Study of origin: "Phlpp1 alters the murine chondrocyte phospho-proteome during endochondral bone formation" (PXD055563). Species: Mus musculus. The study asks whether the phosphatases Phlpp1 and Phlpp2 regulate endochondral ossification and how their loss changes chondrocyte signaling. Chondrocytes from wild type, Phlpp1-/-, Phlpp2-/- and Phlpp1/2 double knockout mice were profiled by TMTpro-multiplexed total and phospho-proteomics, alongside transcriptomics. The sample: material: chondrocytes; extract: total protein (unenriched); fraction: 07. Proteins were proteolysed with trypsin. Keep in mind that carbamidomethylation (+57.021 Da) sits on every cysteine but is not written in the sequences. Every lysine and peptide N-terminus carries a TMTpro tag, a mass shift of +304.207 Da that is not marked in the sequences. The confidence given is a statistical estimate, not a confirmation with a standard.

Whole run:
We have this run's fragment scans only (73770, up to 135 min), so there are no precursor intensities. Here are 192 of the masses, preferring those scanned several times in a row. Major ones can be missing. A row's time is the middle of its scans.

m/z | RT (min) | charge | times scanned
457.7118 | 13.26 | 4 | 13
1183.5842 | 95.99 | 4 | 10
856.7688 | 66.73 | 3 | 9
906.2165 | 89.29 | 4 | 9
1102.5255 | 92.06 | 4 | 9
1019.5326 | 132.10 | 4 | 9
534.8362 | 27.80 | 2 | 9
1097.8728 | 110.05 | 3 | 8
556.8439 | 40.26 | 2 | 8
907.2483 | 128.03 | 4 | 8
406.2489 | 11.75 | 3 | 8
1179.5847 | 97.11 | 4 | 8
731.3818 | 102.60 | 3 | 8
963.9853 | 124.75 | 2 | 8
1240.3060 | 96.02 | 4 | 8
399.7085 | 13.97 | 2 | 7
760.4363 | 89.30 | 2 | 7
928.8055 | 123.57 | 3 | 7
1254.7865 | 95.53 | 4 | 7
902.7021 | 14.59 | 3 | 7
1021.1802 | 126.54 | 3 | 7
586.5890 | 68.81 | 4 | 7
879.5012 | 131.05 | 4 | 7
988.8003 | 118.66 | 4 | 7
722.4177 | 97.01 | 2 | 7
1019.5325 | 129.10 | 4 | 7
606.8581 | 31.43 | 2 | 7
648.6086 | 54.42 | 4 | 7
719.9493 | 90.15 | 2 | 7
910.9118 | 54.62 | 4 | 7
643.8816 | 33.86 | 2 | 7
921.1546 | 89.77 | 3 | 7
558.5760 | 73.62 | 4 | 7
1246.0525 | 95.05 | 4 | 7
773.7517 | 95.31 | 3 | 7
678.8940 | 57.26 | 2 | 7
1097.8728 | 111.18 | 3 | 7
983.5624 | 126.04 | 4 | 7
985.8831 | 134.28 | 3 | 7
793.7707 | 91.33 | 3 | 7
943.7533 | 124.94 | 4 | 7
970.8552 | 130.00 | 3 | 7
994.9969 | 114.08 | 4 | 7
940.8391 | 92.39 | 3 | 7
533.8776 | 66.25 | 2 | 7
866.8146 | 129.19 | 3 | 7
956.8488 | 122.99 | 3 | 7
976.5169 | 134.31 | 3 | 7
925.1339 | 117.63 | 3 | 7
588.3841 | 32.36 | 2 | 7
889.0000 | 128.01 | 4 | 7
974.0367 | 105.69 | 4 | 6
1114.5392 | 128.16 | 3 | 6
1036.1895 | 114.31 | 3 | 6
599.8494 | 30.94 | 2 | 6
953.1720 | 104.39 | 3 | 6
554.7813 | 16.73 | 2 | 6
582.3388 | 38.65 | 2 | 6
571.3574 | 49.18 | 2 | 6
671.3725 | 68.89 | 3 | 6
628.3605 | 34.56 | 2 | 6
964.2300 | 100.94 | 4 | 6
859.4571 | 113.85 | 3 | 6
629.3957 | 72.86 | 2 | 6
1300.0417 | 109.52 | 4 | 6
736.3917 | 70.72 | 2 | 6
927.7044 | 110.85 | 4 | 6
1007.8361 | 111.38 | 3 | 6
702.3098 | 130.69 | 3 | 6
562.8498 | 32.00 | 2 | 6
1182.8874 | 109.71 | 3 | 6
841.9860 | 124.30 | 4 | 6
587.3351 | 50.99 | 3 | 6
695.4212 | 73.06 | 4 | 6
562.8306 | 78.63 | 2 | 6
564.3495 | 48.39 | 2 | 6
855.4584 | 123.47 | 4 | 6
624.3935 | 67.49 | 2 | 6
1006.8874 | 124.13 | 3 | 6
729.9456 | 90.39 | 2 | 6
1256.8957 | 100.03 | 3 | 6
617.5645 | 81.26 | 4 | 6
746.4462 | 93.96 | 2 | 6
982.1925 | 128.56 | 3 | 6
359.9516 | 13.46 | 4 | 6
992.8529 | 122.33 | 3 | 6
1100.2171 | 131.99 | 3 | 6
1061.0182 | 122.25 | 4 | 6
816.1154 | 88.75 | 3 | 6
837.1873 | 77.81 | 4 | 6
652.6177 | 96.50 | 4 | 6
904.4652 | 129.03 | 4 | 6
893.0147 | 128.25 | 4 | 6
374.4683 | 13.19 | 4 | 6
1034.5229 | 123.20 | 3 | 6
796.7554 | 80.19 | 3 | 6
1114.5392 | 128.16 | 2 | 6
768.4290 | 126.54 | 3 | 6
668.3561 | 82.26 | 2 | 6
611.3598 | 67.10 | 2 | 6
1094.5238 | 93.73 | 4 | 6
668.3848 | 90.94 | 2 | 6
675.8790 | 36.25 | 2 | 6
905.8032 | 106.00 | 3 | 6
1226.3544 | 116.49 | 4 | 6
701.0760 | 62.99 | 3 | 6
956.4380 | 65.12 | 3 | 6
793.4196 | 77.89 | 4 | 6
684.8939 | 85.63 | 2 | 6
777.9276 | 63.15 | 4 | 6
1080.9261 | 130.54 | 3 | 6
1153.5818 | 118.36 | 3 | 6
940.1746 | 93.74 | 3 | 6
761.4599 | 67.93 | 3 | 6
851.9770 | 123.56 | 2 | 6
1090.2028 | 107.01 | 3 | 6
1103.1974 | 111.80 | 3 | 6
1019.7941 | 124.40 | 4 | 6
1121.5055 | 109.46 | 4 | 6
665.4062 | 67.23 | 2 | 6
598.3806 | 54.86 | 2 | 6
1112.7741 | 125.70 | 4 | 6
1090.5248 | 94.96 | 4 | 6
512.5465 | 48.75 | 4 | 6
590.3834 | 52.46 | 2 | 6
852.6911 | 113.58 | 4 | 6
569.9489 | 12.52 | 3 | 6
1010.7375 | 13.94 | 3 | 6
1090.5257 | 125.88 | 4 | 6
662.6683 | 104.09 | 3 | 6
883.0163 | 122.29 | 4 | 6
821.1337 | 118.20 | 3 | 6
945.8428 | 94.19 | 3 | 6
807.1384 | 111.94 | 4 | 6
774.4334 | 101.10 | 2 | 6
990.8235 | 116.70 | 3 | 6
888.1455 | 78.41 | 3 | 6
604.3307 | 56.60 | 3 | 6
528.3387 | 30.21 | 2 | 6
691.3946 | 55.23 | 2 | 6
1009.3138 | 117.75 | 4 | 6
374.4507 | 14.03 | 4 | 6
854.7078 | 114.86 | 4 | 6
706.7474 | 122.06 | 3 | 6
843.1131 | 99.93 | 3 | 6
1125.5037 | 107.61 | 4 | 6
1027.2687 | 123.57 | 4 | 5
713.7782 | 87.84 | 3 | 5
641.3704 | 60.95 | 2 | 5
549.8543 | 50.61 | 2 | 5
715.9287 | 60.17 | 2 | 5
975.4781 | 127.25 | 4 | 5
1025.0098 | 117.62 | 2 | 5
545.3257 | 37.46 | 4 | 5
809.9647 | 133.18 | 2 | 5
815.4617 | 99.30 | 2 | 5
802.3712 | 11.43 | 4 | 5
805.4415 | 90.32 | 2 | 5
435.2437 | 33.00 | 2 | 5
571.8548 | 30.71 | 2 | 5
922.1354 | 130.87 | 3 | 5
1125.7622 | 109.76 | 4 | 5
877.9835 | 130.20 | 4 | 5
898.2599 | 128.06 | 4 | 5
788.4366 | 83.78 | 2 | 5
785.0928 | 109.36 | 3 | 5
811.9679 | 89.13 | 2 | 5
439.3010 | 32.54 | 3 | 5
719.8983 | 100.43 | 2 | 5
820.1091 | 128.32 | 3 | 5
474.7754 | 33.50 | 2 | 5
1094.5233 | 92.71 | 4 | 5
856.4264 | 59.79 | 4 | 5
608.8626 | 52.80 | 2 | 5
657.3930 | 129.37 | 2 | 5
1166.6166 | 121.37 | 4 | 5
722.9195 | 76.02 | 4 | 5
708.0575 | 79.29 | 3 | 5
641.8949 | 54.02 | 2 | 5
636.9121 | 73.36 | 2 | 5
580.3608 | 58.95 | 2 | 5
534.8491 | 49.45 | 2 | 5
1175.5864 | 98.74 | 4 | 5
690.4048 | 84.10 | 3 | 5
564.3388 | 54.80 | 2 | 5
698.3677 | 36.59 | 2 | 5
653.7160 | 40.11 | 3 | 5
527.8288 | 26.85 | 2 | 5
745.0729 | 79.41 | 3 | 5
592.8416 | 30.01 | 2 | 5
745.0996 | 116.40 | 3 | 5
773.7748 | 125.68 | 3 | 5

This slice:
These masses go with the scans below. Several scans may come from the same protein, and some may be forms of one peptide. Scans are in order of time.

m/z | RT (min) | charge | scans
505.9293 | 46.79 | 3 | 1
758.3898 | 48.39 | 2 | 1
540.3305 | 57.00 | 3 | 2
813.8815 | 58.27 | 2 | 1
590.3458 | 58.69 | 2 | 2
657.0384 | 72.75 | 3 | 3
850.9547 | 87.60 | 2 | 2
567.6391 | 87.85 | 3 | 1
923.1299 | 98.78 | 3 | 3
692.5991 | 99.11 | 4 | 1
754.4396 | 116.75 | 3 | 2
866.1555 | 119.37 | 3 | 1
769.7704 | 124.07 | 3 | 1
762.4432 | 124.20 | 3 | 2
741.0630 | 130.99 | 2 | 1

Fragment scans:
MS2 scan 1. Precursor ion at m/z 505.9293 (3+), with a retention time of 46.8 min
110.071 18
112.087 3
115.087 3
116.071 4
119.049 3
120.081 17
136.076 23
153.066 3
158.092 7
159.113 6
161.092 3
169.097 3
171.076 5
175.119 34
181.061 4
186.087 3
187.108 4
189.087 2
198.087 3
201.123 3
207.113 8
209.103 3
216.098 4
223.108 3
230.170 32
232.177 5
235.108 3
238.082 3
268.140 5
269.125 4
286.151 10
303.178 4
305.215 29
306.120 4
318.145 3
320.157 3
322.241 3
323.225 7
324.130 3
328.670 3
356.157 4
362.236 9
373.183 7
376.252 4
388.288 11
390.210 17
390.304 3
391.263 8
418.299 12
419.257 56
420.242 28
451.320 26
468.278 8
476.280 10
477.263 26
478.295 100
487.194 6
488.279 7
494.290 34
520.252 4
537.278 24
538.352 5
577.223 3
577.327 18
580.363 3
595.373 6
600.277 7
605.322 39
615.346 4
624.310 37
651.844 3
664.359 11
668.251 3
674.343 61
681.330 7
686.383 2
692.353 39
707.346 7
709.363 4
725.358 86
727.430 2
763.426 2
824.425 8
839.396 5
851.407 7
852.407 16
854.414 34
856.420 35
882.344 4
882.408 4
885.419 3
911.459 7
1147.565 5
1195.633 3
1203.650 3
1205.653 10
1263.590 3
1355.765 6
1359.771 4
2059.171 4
Hits:
  DGQSVTSFSQR | high
Annotated peaks:
* 112.087 = imm(R-NH3)
* 120.081 = imm(F)
* 158.092 = y1-NH3
* 175.119 = y1
* 286.151 = y2-NH3
* 303.178 = y2
* 305.215 = intact tag
* 373.183 = y3-NH3
* 390.210 = y3
* 420.242 = b1
* 477.263 = b2
* 537.278 = y4
* 577.327 = a3
* 605.322 = b3
* 624.310 = y5
* 664.359 = a4
* 674.343 = b4-H2O
* 692.353 = b4
* 707.346 = y6-H2O
* 725.358 = y6
* 824.425 = y7
* 911.459 = y8

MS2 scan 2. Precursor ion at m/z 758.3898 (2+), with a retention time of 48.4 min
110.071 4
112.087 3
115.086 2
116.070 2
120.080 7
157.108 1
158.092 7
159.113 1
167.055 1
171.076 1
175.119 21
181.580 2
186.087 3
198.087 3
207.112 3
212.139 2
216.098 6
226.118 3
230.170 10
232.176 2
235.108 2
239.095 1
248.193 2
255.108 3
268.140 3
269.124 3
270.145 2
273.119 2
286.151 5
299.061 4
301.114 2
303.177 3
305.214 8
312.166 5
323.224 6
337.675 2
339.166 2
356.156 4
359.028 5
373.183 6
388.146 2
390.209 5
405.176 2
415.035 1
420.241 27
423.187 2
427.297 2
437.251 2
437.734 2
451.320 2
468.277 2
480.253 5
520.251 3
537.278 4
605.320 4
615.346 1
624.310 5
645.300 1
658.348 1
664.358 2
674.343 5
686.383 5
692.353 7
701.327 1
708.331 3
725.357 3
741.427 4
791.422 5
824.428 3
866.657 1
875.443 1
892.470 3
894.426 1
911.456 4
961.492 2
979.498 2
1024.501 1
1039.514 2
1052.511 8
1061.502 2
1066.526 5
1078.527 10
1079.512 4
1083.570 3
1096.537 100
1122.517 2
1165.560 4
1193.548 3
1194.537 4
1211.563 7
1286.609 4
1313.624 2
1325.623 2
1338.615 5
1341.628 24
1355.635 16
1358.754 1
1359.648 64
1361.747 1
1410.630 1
Same neutral mass as scan 1, in a different charge state, but 2 min later. The peaks in common include that scan's y1, y2, y3, y4, y5, y6, y7 and y8.
Hits:
  DGQSVTSFSQR | high
Annotated peaks:
* 112.087 = imm(R-NH3)
* 120.080 = imm(F)
* 157.108 = y1-H2O
* 158.092 = y1-NH3
* 175.119 = y1
* 186.087 = internal GQ
* 198.087 = internal QS-H2O
* 207.112 = internal SF-CO
* 216.098 = internal QS
* 235.108 = internal SF
* 255.108 = internal GQS-H2O
* 273.119 = internal GQS
* 286.151 = y2-NH3
* 303.177 = y2
* 305.214 = intact tag
* 373.183 = y3-NH3
* 390.209 = y3
* 420.241 = b1
* 423.187 = internal TSFS
* 520.251 = y4-NH3
* 537.278 = y4
* 605.320 = b3
* 624.310 = y5
* 664.358 = a4
* 674.343 = b4-H2O
* 692.353 = b4
* 708.331 = y6-NH3
* 725.357 = y6
* 791.422 = b5
* 824.428 = y7
* 875.443 = b6-NH3
* 892.470 = b6
* 894.426 = y8-NH3
* 911.456 = y8
* 961.492 = b7-H2O
* 979.498 = b7
* 1039.514 = y9
* 1078.527 = y10-H2O
* 1079.512 = y10-NH3
* 1096.537 = y10

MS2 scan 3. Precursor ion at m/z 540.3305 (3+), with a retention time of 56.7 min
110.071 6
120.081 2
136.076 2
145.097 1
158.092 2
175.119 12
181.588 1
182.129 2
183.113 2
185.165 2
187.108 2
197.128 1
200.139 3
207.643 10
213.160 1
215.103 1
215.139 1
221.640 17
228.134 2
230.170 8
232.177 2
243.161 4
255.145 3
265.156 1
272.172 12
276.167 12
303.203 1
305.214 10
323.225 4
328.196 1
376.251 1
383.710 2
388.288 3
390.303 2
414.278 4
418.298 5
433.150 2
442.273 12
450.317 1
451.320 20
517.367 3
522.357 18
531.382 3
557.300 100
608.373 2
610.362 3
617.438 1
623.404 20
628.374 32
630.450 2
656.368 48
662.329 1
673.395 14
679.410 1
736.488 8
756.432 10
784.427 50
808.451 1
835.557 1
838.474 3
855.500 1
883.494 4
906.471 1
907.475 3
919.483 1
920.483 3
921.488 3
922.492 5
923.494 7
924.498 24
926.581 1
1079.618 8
Hits:
  HDVQVLTAK | high
Annotated peaks:
* 110.071 = imm(H)
* 185.165 = internal VL-CO
* 187.108 = internal DV-CO
* 197.128 = internal LT-H2O
* 200.139 = internal VQ-CO
* 213.160 = internal VL
* 215.103 = internal DV
* 215.139 = internal LT
* 221.640 = b1(2+)
* 228.134 = internal VQ
* 303.203 = y3-H2O(2+)
* 305.214 = intact tag
* 383.710 = b4-H2O(2+)
* 414.278 = a1
* 442.273 = b1
* 451.320 = y1
* 522.357 = y2
* 557.300 = b2
* 623.404 = y3
* 628.374 = a3
* 656.368 = b3
* 736.488 = y4
* 756.432 = a4
* 784.427 = b4
* 835.557 = y5
* 855.500 = a5
* 883.494 = b5
* 1079.618 = b7-H2O

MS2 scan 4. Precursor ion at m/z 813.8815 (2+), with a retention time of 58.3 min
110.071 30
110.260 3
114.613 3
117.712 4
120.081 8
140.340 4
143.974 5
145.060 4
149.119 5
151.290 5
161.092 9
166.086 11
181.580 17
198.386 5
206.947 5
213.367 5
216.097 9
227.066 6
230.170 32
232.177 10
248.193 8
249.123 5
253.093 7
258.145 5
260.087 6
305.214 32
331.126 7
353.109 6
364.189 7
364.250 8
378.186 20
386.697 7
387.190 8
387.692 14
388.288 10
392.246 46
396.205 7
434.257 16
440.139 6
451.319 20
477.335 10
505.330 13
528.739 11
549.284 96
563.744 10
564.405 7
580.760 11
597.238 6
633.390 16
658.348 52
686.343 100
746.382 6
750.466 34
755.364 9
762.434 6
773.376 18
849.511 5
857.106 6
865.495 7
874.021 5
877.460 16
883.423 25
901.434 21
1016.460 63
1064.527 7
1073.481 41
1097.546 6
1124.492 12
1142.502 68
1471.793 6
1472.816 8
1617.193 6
Hits:
  EDHSQDGSLSTF | high
Annotated peaks:
* 110.071 = imm(H)
* 120.081 = imm(F)
* 145.060 = internal GS
* 166.086 = y1
* 216.097 = internal SQ
* 249.123 = y2-H2O
* 253.093 = internal DH
* 258.145 = internal GSL
* 260.087 = internal DGS
* 305.214 = intact tag
* 331.126 = internal SQD
* 434.257 = b1
* 549.284 = b2
* 580.760 = b8(2+)
* 658.348 = a3
* 686.343 = b3
* 755.364 = b4-H2O
* 773.376 = b4
* 883.423 = b5-H2O
* 901.434 = b5
* 1016.460 = b6
* 1073.481 = b7
* 1142.502 = b8-H2O

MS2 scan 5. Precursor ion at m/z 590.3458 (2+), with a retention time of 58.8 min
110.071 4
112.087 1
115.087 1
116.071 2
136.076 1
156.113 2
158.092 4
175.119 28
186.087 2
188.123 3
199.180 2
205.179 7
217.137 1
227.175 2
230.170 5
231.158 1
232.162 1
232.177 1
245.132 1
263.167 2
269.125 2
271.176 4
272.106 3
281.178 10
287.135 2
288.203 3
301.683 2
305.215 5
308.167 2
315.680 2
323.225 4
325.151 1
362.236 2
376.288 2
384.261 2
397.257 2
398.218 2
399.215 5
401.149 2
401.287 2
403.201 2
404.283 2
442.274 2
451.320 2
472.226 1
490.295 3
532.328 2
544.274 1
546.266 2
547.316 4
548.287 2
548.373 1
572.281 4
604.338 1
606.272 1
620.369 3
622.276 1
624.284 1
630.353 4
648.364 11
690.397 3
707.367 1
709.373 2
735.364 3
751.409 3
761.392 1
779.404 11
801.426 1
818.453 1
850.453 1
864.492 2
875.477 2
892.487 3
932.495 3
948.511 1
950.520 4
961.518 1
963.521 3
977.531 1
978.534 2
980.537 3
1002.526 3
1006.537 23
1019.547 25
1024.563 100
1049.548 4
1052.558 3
Hits:
  GQGTMLLR | high
Annotated peaks:
* 112.087 = imm(R-NH3)
* 158.092 = y1-NH3
* 175.119 = y1
* 269.125 = internal QGT-H2O
* 271.176 = y2-NH3
* 287.135 = internal QGT
* 288.203 = y2
* 305.215 = intact tag
* 362.236 = b1
* 384.261 = y3-NH3
* 401.287 = y3
* 403.201 = internal GTML
* 490.295 = b2
* 532.328 = y4
* 547.316 = b3
* 620.369 = a4
* 630.353 = b4-H2O
* 648.364 = b4
* 690.397 = y6
* 751.409 = a5
* 761.392 = b5-H2O
* 779.404 = b5
* 801.426 = y7-NH3
* 818.453 = y7
* 864.492 = a6
* 892.487 = b6

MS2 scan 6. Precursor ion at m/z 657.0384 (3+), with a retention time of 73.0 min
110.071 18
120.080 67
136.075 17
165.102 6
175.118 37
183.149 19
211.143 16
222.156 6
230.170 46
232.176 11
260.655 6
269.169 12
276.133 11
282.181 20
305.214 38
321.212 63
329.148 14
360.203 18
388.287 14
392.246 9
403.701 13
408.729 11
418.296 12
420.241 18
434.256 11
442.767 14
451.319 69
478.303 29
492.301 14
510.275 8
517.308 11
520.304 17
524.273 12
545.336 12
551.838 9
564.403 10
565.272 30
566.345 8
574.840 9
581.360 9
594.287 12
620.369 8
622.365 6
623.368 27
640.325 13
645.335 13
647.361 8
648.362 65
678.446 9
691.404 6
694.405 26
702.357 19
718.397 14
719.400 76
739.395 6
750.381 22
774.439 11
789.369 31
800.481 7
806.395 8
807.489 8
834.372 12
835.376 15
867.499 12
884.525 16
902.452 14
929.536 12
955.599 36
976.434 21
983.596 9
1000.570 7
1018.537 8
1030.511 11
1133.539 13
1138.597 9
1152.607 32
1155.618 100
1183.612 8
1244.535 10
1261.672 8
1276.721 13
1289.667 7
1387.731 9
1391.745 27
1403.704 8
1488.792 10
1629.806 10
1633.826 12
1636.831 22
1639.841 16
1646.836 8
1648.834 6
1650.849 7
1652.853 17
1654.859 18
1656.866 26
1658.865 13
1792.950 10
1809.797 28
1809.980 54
Hits:
  SQQAPLAFQAGDK | high
Annotated peaks:
* 120.080 = imm(F)
* 282.181 = internal APL
* 305.214 = intact tag
* 392.246 = b1
* 451.319 = y1
* 520.304 = b2
* 566.345 = y2
* 620.369 = a3
* 623.368 = y3
* 648.362 = b3
* 691.404 = a4
* 694.405 = y4
* 719.400 = b4
* 929.536 = b6
* 1000.570 = b7

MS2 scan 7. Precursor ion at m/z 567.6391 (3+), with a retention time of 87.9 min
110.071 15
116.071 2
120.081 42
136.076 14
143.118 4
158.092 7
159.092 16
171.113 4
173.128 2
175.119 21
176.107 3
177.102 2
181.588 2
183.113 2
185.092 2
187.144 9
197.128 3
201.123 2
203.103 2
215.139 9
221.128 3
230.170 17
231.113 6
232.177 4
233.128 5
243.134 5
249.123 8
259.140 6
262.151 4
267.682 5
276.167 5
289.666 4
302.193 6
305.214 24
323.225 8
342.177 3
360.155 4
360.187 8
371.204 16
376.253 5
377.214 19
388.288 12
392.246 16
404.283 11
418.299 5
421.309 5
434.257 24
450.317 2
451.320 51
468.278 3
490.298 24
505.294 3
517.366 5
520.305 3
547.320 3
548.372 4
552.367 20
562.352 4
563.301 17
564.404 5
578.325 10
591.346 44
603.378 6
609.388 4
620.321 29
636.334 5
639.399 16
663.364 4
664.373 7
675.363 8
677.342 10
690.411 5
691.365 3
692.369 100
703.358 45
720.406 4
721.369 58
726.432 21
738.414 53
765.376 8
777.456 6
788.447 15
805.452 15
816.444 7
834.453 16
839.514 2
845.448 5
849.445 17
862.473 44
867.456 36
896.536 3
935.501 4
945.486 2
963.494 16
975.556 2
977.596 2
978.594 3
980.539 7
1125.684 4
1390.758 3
Hits:
  EEGTLEFTLTTR | high
Annotated peaks:
* 120.081 = imm(F)
* 158.092 = y1-NH3
* 175.119 = y1
* 185.092 = internal TT-H2O
* 187.144 = internal TL-CO
* 197.128 = internal TL-H2O
* 203.103 = internal TT
* 215.139 = internal TL
* 221.128 = internal FT-CO
* 231.113 = internal FT-H2O
* 243.134 = internal LE
* 249.123 = internal FT
* 259.140 = y2-NH3
* 276.167 = y2
* 305.214 = intact tag
* 360.187 = y3-NH3
* 377.214 = y3
* 434.257 = b1
* 490.298 = y4
* 563.301 = b2
* 591.346 = y5
* 620.321 = b3
* 703.358 = b4-H2O
* 720.406 = y6-H2O
* 721.369 = b4
* 738.414 = y6
* 816.444 = b5-H2O
* 834.453 = b5
* 849.445 = y7-H2O
* 867.456 = y7
* 935.501 = a6
* 945.486 = b6-H2O
* 963.494 = b6
* 980.539 = y8
Probably mixed in: SWNLGLSSTK (3+), giving y1 451.320, y2 552.367, b2 578.325, y3 639.399, b3 692.369, y4 726.432, b4 805.452, y5 839.514, b5 862.473, y6 896.536, b6 975.556

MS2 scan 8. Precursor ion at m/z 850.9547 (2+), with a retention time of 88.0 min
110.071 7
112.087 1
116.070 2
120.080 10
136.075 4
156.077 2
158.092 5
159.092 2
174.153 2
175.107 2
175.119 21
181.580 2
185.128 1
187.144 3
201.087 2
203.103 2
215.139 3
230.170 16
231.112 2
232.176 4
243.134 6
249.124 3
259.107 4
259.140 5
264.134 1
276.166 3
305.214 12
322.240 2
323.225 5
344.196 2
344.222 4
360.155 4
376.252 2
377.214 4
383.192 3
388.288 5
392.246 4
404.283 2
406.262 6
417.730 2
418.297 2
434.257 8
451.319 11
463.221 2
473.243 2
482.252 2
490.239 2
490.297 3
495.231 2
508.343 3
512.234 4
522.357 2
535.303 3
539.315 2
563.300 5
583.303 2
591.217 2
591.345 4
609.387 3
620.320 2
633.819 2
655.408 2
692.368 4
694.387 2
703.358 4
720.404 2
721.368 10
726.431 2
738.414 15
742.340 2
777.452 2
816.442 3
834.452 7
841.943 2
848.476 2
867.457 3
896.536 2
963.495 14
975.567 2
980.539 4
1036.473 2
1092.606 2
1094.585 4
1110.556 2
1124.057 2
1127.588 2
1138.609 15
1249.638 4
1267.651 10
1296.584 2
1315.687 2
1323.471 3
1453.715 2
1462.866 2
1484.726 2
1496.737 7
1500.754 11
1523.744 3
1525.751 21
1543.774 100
The same neutral mass as scan 7, in a different charge state and at about the same time. Recurring here: that scan's y1, y2, y3, y4, y5, y6, y7 and y8.
Hits:
  EEGTLEFTLTTR | high
Annotated peaks:
* 112.087 = imm(R-NH3)
* 120.080 = imm(F)
* 158.092 = y1-NH3
* 175.119 = y1
* 259.140 = y2-NH3
* 276.166 = y2
* 305.214 = intact tag
* 377.214 = y3
* 406.262 = a1
* 434.257 = b1
* 490.297 = y4
* 535.303 = a2
* 563.300 = b2
* 591.345 = y5
* 620.320 = b3
* 703.358 = b4-H2O
* 720.404 = y6-H2O
* 721.368 = b4
* 738.414 = y6
* 816.442 = b5-H2O
* 834.452 = b5
* 841.943 = precursor-H2O(2+)
* 867.457 = y7
* 963.495 = b6
* 980.539 = y8
* 1110.556 = b7
* 1138.609 = y10
* 1249.638 = y11-H2O
* 1267.651 = y11

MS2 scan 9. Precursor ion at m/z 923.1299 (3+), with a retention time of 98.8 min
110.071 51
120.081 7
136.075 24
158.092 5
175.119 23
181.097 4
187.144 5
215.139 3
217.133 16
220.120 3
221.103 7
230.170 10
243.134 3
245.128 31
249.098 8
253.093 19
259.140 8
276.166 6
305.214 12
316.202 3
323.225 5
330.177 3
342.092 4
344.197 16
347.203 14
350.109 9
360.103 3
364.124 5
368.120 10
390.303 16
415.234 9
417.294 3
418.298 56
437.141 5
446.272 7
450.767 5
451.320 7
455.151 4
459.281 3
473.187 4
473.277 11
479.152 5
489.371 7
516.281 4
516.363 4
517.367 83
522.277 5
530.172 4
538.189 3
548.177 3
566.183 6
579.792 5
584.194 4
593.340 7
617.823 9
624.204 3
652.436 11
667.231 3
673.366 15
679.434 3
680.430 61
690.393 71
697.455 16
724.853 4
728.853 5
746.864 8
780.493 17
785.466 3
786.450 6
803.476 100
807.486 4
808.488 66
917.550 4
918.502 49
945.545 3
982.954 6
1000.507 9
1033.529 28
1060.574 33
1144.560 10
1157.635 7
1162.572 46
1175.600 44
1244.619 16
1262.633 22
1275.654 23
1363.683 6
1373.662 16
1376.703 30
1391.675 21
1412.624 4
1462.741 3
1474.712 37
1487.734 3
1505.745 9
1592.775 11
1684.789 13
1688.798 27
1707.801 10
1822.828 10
Hits:
  LVYQHDDSETIEDDIPFVATR | high
Annotated peaks:
* 110.071 = imm(H)
* 120.081 = imm(F)
* 136.075 = imm(Y)
* 158.092 = y1-NH3
* 175.119 = y1
* 187.144 = internal TI-CO
* 215.139 = internal TI
* 217.133 = internal PF-CO
* 243.134 = internal IE
* 245.128 = internal PF
* 253.093 = internal HD
* 259.140 = y2-NH3
* 276.166 = y2
* 305.214 = intact tag
* 330.177 = y3-NH3
* 342.092 = internal EDD-H2O
* 344.197 = internal PFV
* 347.203 = y3
* 360.103 = internal EDD
* 368.120 = internal HDD
* 390.303 = a1
* 415.234 = internal PFVA
* 418.298 = b1
* 446.272 = y4
* 455.151 = internal HDDS
* 473.187 = internal IEDD
* 473.277 = b5(2+)
* 489.371 = a2
* 516.281 = internal PFVAT
* 517.367 = b2
* 522.277 = b6-NH3(2+)
* 579.792 = b7-NH3(2+)
* 593.340 = y5
* 652.436 = a3
* 673.366 = y6-NH3
* 680.430 = b3
* 690.393 = y6
* 746.864 = b10(2+)
* 780.493 = a4
* 785.466 = y7-H2O
* 786.450 = y7-NH3
* 803.476 = y7
* 808.488 = b4
* 917.550 = a5
* 918.502 = y8
* 945.545 = b5
* 982.954 = b14(2+)
* 1033.529 = y9
* 1060.574 = b6
* 1144.560 = y10-H2O
* 1162.572 = y10
* 1175.600 = b7
* 1244.619 = b8-H2O
* 1262.633 = b8
* 1275.654 = y11
* 1363.683 = a9
* 1373.662 = b9-H2O
* 1376.703 = y12
* 1391.675 = b9
* 1474.712 = b10-H2O
* 1487.734 = y13-H2O
* 1505.745 = y13
* 1592.775 = y14
* 1707.801 = y15
* 1822.828 = y16

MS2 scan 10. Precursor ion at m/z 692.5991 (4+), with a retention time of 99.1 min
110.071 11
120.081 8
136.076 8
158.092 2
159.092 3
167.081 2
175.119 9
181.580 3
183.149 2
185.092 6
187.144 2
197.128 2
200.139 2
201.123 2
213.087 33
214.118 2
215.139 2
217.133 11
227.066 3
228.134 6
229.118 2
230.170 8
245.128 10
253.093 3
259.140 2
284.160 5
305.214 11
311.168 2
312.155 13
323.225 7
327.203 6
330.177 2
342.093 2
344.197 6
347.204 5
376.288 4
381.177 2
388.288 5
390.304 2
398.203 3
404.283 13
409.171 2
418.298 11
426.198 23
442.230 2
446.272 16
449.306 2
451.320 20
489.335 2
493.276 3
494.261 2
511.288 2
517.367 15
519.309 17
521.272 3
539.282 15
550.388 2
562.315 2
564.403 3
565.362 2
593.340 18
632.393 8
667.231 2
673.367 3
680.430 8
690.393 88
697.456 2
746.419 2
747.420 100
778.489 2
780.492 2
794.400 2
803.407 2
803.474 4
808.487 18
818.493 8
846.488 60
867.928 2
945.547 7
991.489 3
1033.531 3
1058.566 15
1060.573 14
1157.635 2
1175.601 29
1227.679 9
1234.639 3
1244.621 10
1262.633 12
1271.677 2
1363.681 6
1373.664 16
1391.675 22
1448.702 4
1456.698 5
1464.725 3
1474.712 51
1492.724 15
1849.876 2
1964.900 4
Same neutral mass as scan 9, in a different charge state and at about the same time. Shared peaks include that scan's b9, y1, y3, y4, y5, y6, y7 and y9.
Hits:
  LVYQHDDSETIEDDIPFVATR | high
Annotated peaks:
* 110.071 = imm(H)
* 120.081 = imm(F)
* 136.076 = imm(Y)
* 158.092 = y1-NH3
* 175.119 = y1
* 187.144 = internal TI-CO
* 197.128 = internal TI-H2O
* 201.123 = internal DI-CO
* 215.139 = internal TI
* 217.133 = internal PF-CO
* 229.118 = internal DI
* 245.128 = internal PF
* 253.093 = internal HD
* 259.140 = y2-NH3
* 305.214 = intact tag
* 330.177 = y3-NH3
* 344.197 = internal PFV
* 347.204 = y3
* 390.304 = a1
* 418.298 = b1
* 446.272 = y4
* 517.367 = b2
* 593.340 = y5
* 673.367 = y6-NH3
* 680.430 = b3
* 690.393 = y6
* 780.492 = a4
* 794.400 = b11-H2O(2+)
* 803.407 = b11(2+)
* 803.474 = y7
* 808.487 = b4
* 867.928 = b12(2+)
* 945.547 = b5
* 1033.531 = y9
* 1060.573 = b6
* 1175.601 = b7
* 1234.639 = a8
* 1244.621 = b8-H2O
* 1262.633 = b8
* 1363.681 = a9
* 1373.664 = b9-H2O
* 1391.675 = b9
* 1464.725 = a10
* 1474.712 = b10-H2O
* 1492.724 = b10
* 1849.876 = b13
* 1964.900 = b14

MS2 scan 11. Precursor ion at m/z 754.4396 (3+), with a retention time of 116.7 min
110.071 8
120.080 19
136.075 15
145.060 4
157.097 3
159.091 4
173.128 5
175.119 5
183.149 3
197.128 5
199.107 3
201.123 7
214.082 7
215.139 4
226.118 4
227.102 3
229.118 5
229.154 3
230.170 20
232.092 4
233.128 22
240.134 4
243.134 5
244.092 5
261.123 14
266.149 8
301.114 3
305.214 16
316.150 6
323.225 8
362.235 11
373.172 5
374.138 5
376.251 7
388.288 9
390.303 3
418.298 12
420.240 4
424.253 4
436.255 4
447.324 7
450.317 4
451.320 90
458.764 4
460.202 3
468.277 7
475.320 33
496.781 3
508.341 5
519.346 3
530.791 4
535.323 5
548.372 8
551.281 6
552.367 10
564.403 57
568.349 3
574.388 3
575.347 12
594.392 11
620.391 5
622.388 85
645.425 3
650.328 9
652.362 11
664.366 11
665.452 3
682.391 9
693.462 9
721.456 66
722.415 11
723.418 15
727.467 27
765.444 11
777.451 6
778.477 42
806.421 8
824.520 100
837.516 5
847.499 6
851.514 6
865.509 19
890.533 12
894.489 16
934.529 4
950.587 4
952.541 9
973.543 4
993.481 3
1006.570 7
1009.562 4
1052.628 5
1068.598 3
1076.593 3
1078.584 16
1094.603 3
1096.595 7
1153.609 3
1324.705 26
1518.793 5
Hits:
  GLFVGSSGSLDLPYLK | high
Annotated peaks:
* 120.080 = imm(F)
* 136.075 = imm(Y)
* 145.060 = internal GS
* 157.097 = internal VG
* 173.128 = internal SL-CO
* 201.123 = internal SL
* 214.082 = internal GSS-H2O
* 229.118 = internal LD
* 232.092 = internal GSS
* 233.128 = internal PY-CO
* 261.123 = internal PY
* 305.214 = intact tag
* 316.150 = internal SLD
* 362.235 = b1
* 373.172 = internal GSLD
* 447.324 = a2
* 451.320 = y1
* 475.320 = b2
* 564.403 = y2
* 594.392 = a3
* 622.388 = b3
* 693.462 = a4
* 721.456 = b4
* 727.467 = y3
* 778.477 = b5
* 824.520 = y4
* 837.516 = a6
* 847.499 = b6-H2O
* 865.509 = b6
* 934.529 = b7-H2O
* 952.541 = b7
* 1009.562 = b8
* 1052.628 = y6
* 1068.598 = a9
* 1078.584 = b9-H2O
* 1096.595 = b9
* 1324.705 = b11

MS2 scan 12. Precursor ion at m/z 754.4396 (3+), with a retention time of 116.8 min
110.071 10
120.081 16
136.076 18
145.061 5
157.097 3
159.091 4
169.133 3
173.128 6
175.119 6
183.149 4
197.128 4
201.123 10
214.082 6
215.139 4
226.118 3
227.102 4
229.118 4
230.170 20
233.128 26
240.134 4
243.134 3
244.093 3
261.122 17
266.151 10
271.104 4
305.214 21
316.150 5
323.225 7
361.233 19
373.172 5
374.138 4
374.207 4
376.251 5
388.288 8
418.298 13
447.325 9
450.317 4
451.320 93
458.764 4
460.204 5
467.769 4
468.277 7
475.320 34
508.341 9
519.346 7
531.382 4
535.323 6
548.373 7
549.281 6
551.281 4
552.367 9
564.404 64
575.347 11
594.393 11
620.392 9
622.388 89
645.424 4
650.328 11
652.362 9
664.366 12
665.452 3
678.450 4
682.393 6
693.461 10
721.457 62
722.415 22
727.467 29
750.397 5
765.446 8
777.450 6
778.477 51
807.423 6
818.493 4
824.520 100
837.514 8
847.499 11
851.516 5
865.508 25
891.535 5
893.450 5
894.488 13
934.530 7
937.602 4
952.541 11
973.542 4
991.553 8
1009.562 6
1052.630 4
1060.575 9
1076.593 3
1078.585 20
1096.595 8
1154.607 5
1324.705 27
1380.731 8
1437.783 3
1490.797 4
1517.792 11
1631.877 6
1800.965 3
The same precursor as scan 11 and at about the same time. The peaks in common include scan 11's b8, b9, b11, y1, y2, y3, y4 and y6.
Hits:
  GLFVGSSGSLDLPYLK | high
Annotated peaks:
* 120.081 = imm(F)
* 136.076 = imm(Y)
* 145.061 = internal GS
* 157.097 = internal VG
* 173.128 = internal SL-CO
* 201.123 = internal SL
* 229.118 = internal LD
* 233.128 = internal PY-CO
* 261.122 = internal PY
* 305.214 = intact tag
* 316.150 = internal SLD
* 373.172 = internal GSLD
* 374.207 = internal LPY
* 447.325 = a2
* 451.320 = y1
* 475.320 = b2
* 564.404 = y2
* 594.393 = a3
* 622.388 = b3
* 693.461 = a4
* 721.457 = b4
* 727.467 = y3
* 778.477 = b5
* 824.520 = y4
* 837.514 = a6
* 847.499 = b6-H2O
* 865.508 = b6
* 934.530 = b7-H2O
* 937.602 = y5
* 952.541 = b7
* 991.553 = b8-H2O
* 1009.562 = b8
* 1052.630 = y6
* 1078.585 = b9-H2O
* 1096.595 = b9
* 1324.705 = b11
* 1437.783 = b12

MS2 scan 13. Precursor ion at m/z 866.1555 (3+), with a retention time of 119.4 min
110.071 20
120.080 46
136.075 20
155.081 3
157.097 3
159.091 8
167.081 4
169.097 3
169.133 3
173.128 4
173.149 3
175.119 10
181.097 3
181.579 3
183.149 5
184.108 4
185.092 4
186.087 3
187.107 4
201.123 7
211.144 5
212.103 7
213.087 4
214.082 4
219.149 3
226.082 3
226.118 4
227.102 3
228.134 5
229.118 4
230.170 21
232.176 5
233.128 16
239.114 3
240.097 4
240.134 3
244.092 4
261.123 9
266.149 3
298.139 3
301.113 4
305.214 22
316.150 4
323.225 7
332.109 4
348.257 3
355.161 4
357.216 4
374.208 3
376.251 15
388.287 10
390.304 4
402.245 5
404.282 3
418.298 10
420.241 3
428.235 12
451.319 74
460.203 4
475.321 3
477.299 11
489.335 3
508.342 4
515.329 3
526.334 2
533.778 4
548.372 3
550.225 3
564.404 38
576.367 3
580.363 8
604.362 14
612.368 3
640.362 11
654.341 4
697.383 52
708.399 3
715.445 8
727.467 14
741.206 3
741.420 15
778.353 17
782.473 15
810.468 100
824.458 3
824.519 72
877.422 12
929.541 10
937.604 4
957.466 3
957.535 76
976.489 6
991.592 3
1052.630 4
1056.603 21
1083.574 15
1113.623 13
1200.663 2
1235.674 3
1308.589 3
Compared with scan 11, this peptide measures about 335.15 Da heavier. Recurring here: that scan's y1, y2, y3, y4 and y6. Moved by the same mass: scan 11's b1 to 697.383 (b4 here), b2 to 810.468 (b5 here), b3 to 957.535 (b6 here), b4 to 1056.603 (b7 here), b5 to 1113.623 (b8 here).
Hits:
  ATYGLFVGSSGSLDLPYLK | high
Annotated peaks:
* 120.080 = imm(F)
* 136.075 = imm(Y)
* 157.097 = internal VG
* 173.128 = internal SL-CO
* 183.149 = internal LP-CO
* 201.123 = internal SL
* 211.144 = internal LP
* 229.118 = internal LD
* 233.128 = internal PY-CO
* 261.123 = internal PY
* 298.139 = internal SLD-H2O
* 305.214 = intact tag
* 316.150 = internal SLD
* 348.257 = a1
* 374.208 = internal LPY
* 376.251 = b1
* 451.319 = y1
* 477.299 = b2
* 564.404 = y2
* 612.368 = a3
* 640.362 = b3
* 697.383 = b4
* 727.467 = y3
* 782.473 = a5
* 810.468 = b5
* 824.519 = y4
* 929.541 = a6
* 937.604 = y5
* 957.535 = b6
* 1052.630 = y6
* 1056.603 = b7
* 1113.623 = b8
* 1200.663 = b9

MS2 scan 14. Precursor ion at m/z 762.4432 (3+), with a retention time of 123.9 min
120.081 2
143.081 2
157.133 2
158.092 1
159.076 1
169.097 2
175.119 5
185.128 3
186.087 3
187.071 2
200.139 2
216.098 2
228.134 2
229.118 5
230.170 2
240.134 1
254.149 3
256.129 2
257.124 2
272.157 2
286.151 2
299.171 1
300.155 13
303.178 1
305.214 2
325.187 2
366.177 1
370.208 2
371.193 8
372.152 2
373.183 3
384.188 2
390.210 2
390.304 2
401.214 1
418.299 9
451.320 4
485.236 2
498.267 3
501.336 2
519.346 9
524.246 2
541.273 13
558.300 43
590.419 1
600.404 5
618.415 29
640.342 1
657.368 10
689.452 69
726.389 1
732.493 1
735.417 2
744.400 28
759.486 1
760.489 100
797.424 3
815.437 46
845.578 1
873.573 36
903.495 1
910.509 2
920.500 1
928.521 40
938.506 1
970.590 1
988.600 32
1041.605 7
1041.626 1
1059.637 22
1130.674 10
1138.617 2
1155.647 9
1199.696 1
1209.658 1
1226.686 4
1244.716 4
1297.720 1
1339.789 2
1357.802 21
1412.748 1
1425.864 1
Hits:
  ITVAALDAANLLASVPASQR | high
Annotated peaks:
* 143.081 = internal AA
* 157.133 = internal AL-CO
* 158.092 = y1-NH3
* 159.076 = internal AS
* 169.097 = internal PA
* 175.119 = y1
* 185.128 = internal AL
* 186.087 = internal AN
* 187.071 = internal DA
* 200.139 = internal NL-CO
* 216.098 = internal SQ
* 228.134 = internal NL
* 229.118 = internal LD
* 256.129 = internal PAS
* 257.124 = internal AAN
* 286.151 = y2-NH3
* 299.171 = internal ANL
* 300.155 = internal ALD
* 303.178 = y2
* 305.214 = intact tag
* 370.208 = internal AANL
* 371.193 = internal AALD
* 372.152 = internal DAAN
* 373.183 = y3-NH3
* 384.188 = internal PASQ
* 390.210 = y3
* 390.304 = a1
* 418.299 = b1
* 501.336 = b2-H2O
* 519.346 = b2
* 541.273 = y5-NH3
* 558.300 = y5
* 590.419 = a3
* 600.404 = b3-H2O
* 618.415 = b3
* 640.342 = y6-NH3
* 657.368 = y6
* 689.452 = b4
* 726.389 = y7-H2O
* 732.493 = a5
* 744.400 = y7
* 760.489 = b5
* 797.424 = y8-H2O
* 815.437 = y8
* 845.578 = a6
* 873.573 = b6
* 910.509 = y9-H2O
* 928.521 = y9
* 970.590 = b7-H2O
* 988.600 = b7
* 1041.605 = y10
* 1041.626 = b8-H2O
* 1059.637 = b8
* 1130.674 = b9
* 1138.617 = y11-NH3
* 1155.647 = y11
* 1209.658 = y12-NH3
* 1226.686 = y12
* 1244.716 = b10
* 1297.720 = y13
* 1339.789 = b11-H2O
* 1357.802 = b11
* 1412.748 = y14

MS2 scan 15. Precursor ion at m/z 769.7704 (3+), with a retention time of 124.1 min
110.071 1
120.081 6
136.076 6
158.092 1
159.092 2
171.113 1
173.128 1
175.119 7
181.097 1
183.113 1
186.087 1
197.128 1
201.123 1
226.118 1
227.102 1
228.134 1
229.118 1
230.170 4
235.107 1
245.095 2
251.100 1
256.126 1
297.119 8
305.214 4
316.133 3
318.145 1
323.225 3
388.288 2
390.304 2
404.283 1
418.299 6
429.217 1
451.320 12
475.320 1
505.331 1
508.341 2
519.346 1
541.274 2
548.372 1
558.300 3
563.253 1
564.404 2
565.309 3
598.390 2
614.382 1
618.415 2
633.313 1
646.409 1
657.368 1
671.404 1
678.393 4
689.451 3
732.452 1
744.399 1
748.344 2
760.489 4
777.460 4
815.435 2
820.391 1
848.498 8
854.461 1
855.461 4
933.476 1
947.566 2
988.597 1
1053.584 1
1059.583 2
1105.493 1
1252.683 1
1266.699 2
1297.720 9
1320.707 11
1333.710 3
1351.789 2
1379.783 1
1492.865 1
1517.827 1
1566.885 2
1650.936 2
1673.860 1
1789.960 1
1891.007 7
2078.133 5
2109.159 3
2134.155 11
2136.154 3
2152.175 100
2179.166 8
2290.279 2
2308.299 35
Hits:
  ITVAALDAANLLASVPASQR with a sodium ion in place of a proton (+21.982 Da); the site is not settled | low
Annotated peaks:
* 158.092 = y1-NH3
* 175.119 = y1
* 305.214 = intact tag
* 390.304 = a1
* 418.299 = b1
* 519.346 = b2
* 541.274 = y5-NH3
* 558.300 = y5
* 618.415 = b3
* 657.368 = y6
* 689.451 = b4
* 744.399 = y7
* 760.489 = b5
* 815.435 = y8
* 1266.699 = b10
* 1297.720 = y13
* 1351.789 = a11
* 1379.783 = b11
* 1492.865 = b12
* 1650.936 = b14

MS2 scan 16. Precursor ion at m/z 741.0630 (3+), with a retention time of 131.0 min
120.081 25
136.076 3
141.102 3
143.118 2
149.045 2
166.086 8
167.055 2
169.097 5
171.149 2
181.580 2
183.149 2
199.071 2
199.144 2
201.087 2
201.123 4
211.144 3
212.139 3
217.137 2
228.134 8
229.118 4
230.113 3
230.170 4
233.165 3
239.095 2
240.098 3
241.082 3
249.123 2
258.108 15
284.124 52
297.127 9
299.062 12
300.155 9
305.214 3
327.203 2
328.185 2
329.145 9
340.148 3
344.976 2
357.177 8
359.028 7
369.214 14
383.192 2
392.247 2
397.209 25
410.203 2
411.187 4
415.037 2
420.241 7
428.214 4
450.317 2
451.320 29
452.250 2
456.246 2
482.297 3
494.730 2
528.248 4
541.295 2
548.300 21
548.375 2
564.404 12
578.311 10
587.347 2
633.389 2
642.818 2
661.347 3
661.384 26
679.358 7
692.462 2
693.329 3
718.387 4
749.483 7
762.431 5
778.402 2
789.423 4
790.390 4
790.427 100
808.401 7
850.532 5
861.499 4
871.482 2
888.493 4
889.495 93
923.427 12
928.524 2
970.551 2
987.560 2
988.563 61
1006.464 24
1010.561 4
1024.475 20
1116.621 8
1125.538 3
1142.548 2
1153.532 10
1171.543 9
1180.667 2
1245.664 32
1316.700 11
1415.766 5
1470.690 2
Hits:
  DQLEVVQEAVLPADIMF | high
Annotated peaks:
* 120.081 = imm(F)
* 141.102 = internal PA-CO
* 166.086 = y1
* 169.097 = internal PA
* 171.149 = internal VV-CO
* 183.149 = internal LP-CO
* 199.144 = internal VV
* 201.087 = internal EA
* 201.123 = internal EV-CO
* 211.144 = internal LP
* 228.134 = internal VQ
* 229.118 = internal EV
* 230.113 = internal QE-CO
* 240.098 = internal QE-H2O
* 258.108 = internal QE
* 284.124 = internal PAD
* 297.127 = y2
* 300.155 = internal EAV
* 305.214 = intact tag
* 327.203 = internal VVQ
* 328.185 = internal EVV
* 329.145 = internal QEA
* 357.177 = internal VQE
* 392.247 = a1
* 397.209 = internal LPAD
* 420.241 = b1
* 428.214 = internal VQEA
* 456.246 = internal EVVQ
* 528.248 = internal PADIM
* 548.300 = b2
* 633.389 = a3
* 661.384 = b3
* 693.329 = y6
* 762.431 = a4
* 790.427 = b4
* 861.499 = a5
* 871.482 = b5-H2O
* 889.495 = b5
* 970.551 = b6-H2O
* 988.563 = b6
* 1116.621 = b7
* 1245.664 = b8
* 1316.700 = b9
* 1415.766 = b10

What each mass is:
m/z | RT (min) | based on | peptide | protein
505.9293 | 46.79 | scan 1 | DGQSVTSFSQR | Cspg4
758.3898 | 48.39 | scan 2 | DGQSVTSFSQR | Cspg4
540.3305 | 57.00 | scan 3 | HDVQVLTAK | Cspg4
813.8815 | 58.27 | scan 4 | EDHSQDGSLSTF | Cspg4
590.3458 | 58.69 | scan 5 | GQGTMLLR | Cspg4
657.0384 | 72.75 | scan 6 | SQQAPLAFQAGDK | Cspg4
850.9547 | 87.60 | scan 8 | EEGTLEFTLTTR | Cspg4
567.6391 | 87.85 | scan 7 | EEGTLEFTLTTR | Cspg4
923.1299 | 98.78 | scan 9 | LVYQHDDSETIEDDIPFVATR | Cspg4
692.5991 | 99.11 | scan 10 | LVYQHDDSETIEDDIPFVATR | Cspg4
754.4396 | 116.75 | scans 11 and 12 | GLFVGSSGSLDLPYLK | Cspg4
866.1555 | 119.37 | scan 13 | ATYGLFVGSSGSLDLPYLK | Cspg4
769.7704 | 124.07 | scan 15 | ITVAALDAANLLASVPASQR with a sodium ion in place of a proton (+21.982 Da); the site is not settled (only a guess) | Cspg4, if the peptide is right
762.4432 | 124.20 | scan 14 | ITVAALDAANLLASVPASQR | Cspg4
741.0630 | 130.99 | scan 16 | DQLEVVQEAVLPADIMF | Cspg4

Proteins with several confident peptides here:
- Scans 1, 2, 3, 4, 5, 6, 7, 8, 9, 10, 11, 12, 13, 14 and 16: 11 peptides of Chondroitin sulfate proteoglycan 4 (Cspg4, Q8VHY0). These scans cover residues 143-161, 223-247, 268-275, 975-995, 1185-1195, 1265-1281, 1414-1425, 1728-1747 and 2260-2268 of its 2327 residues. Scan 15 may belong here too.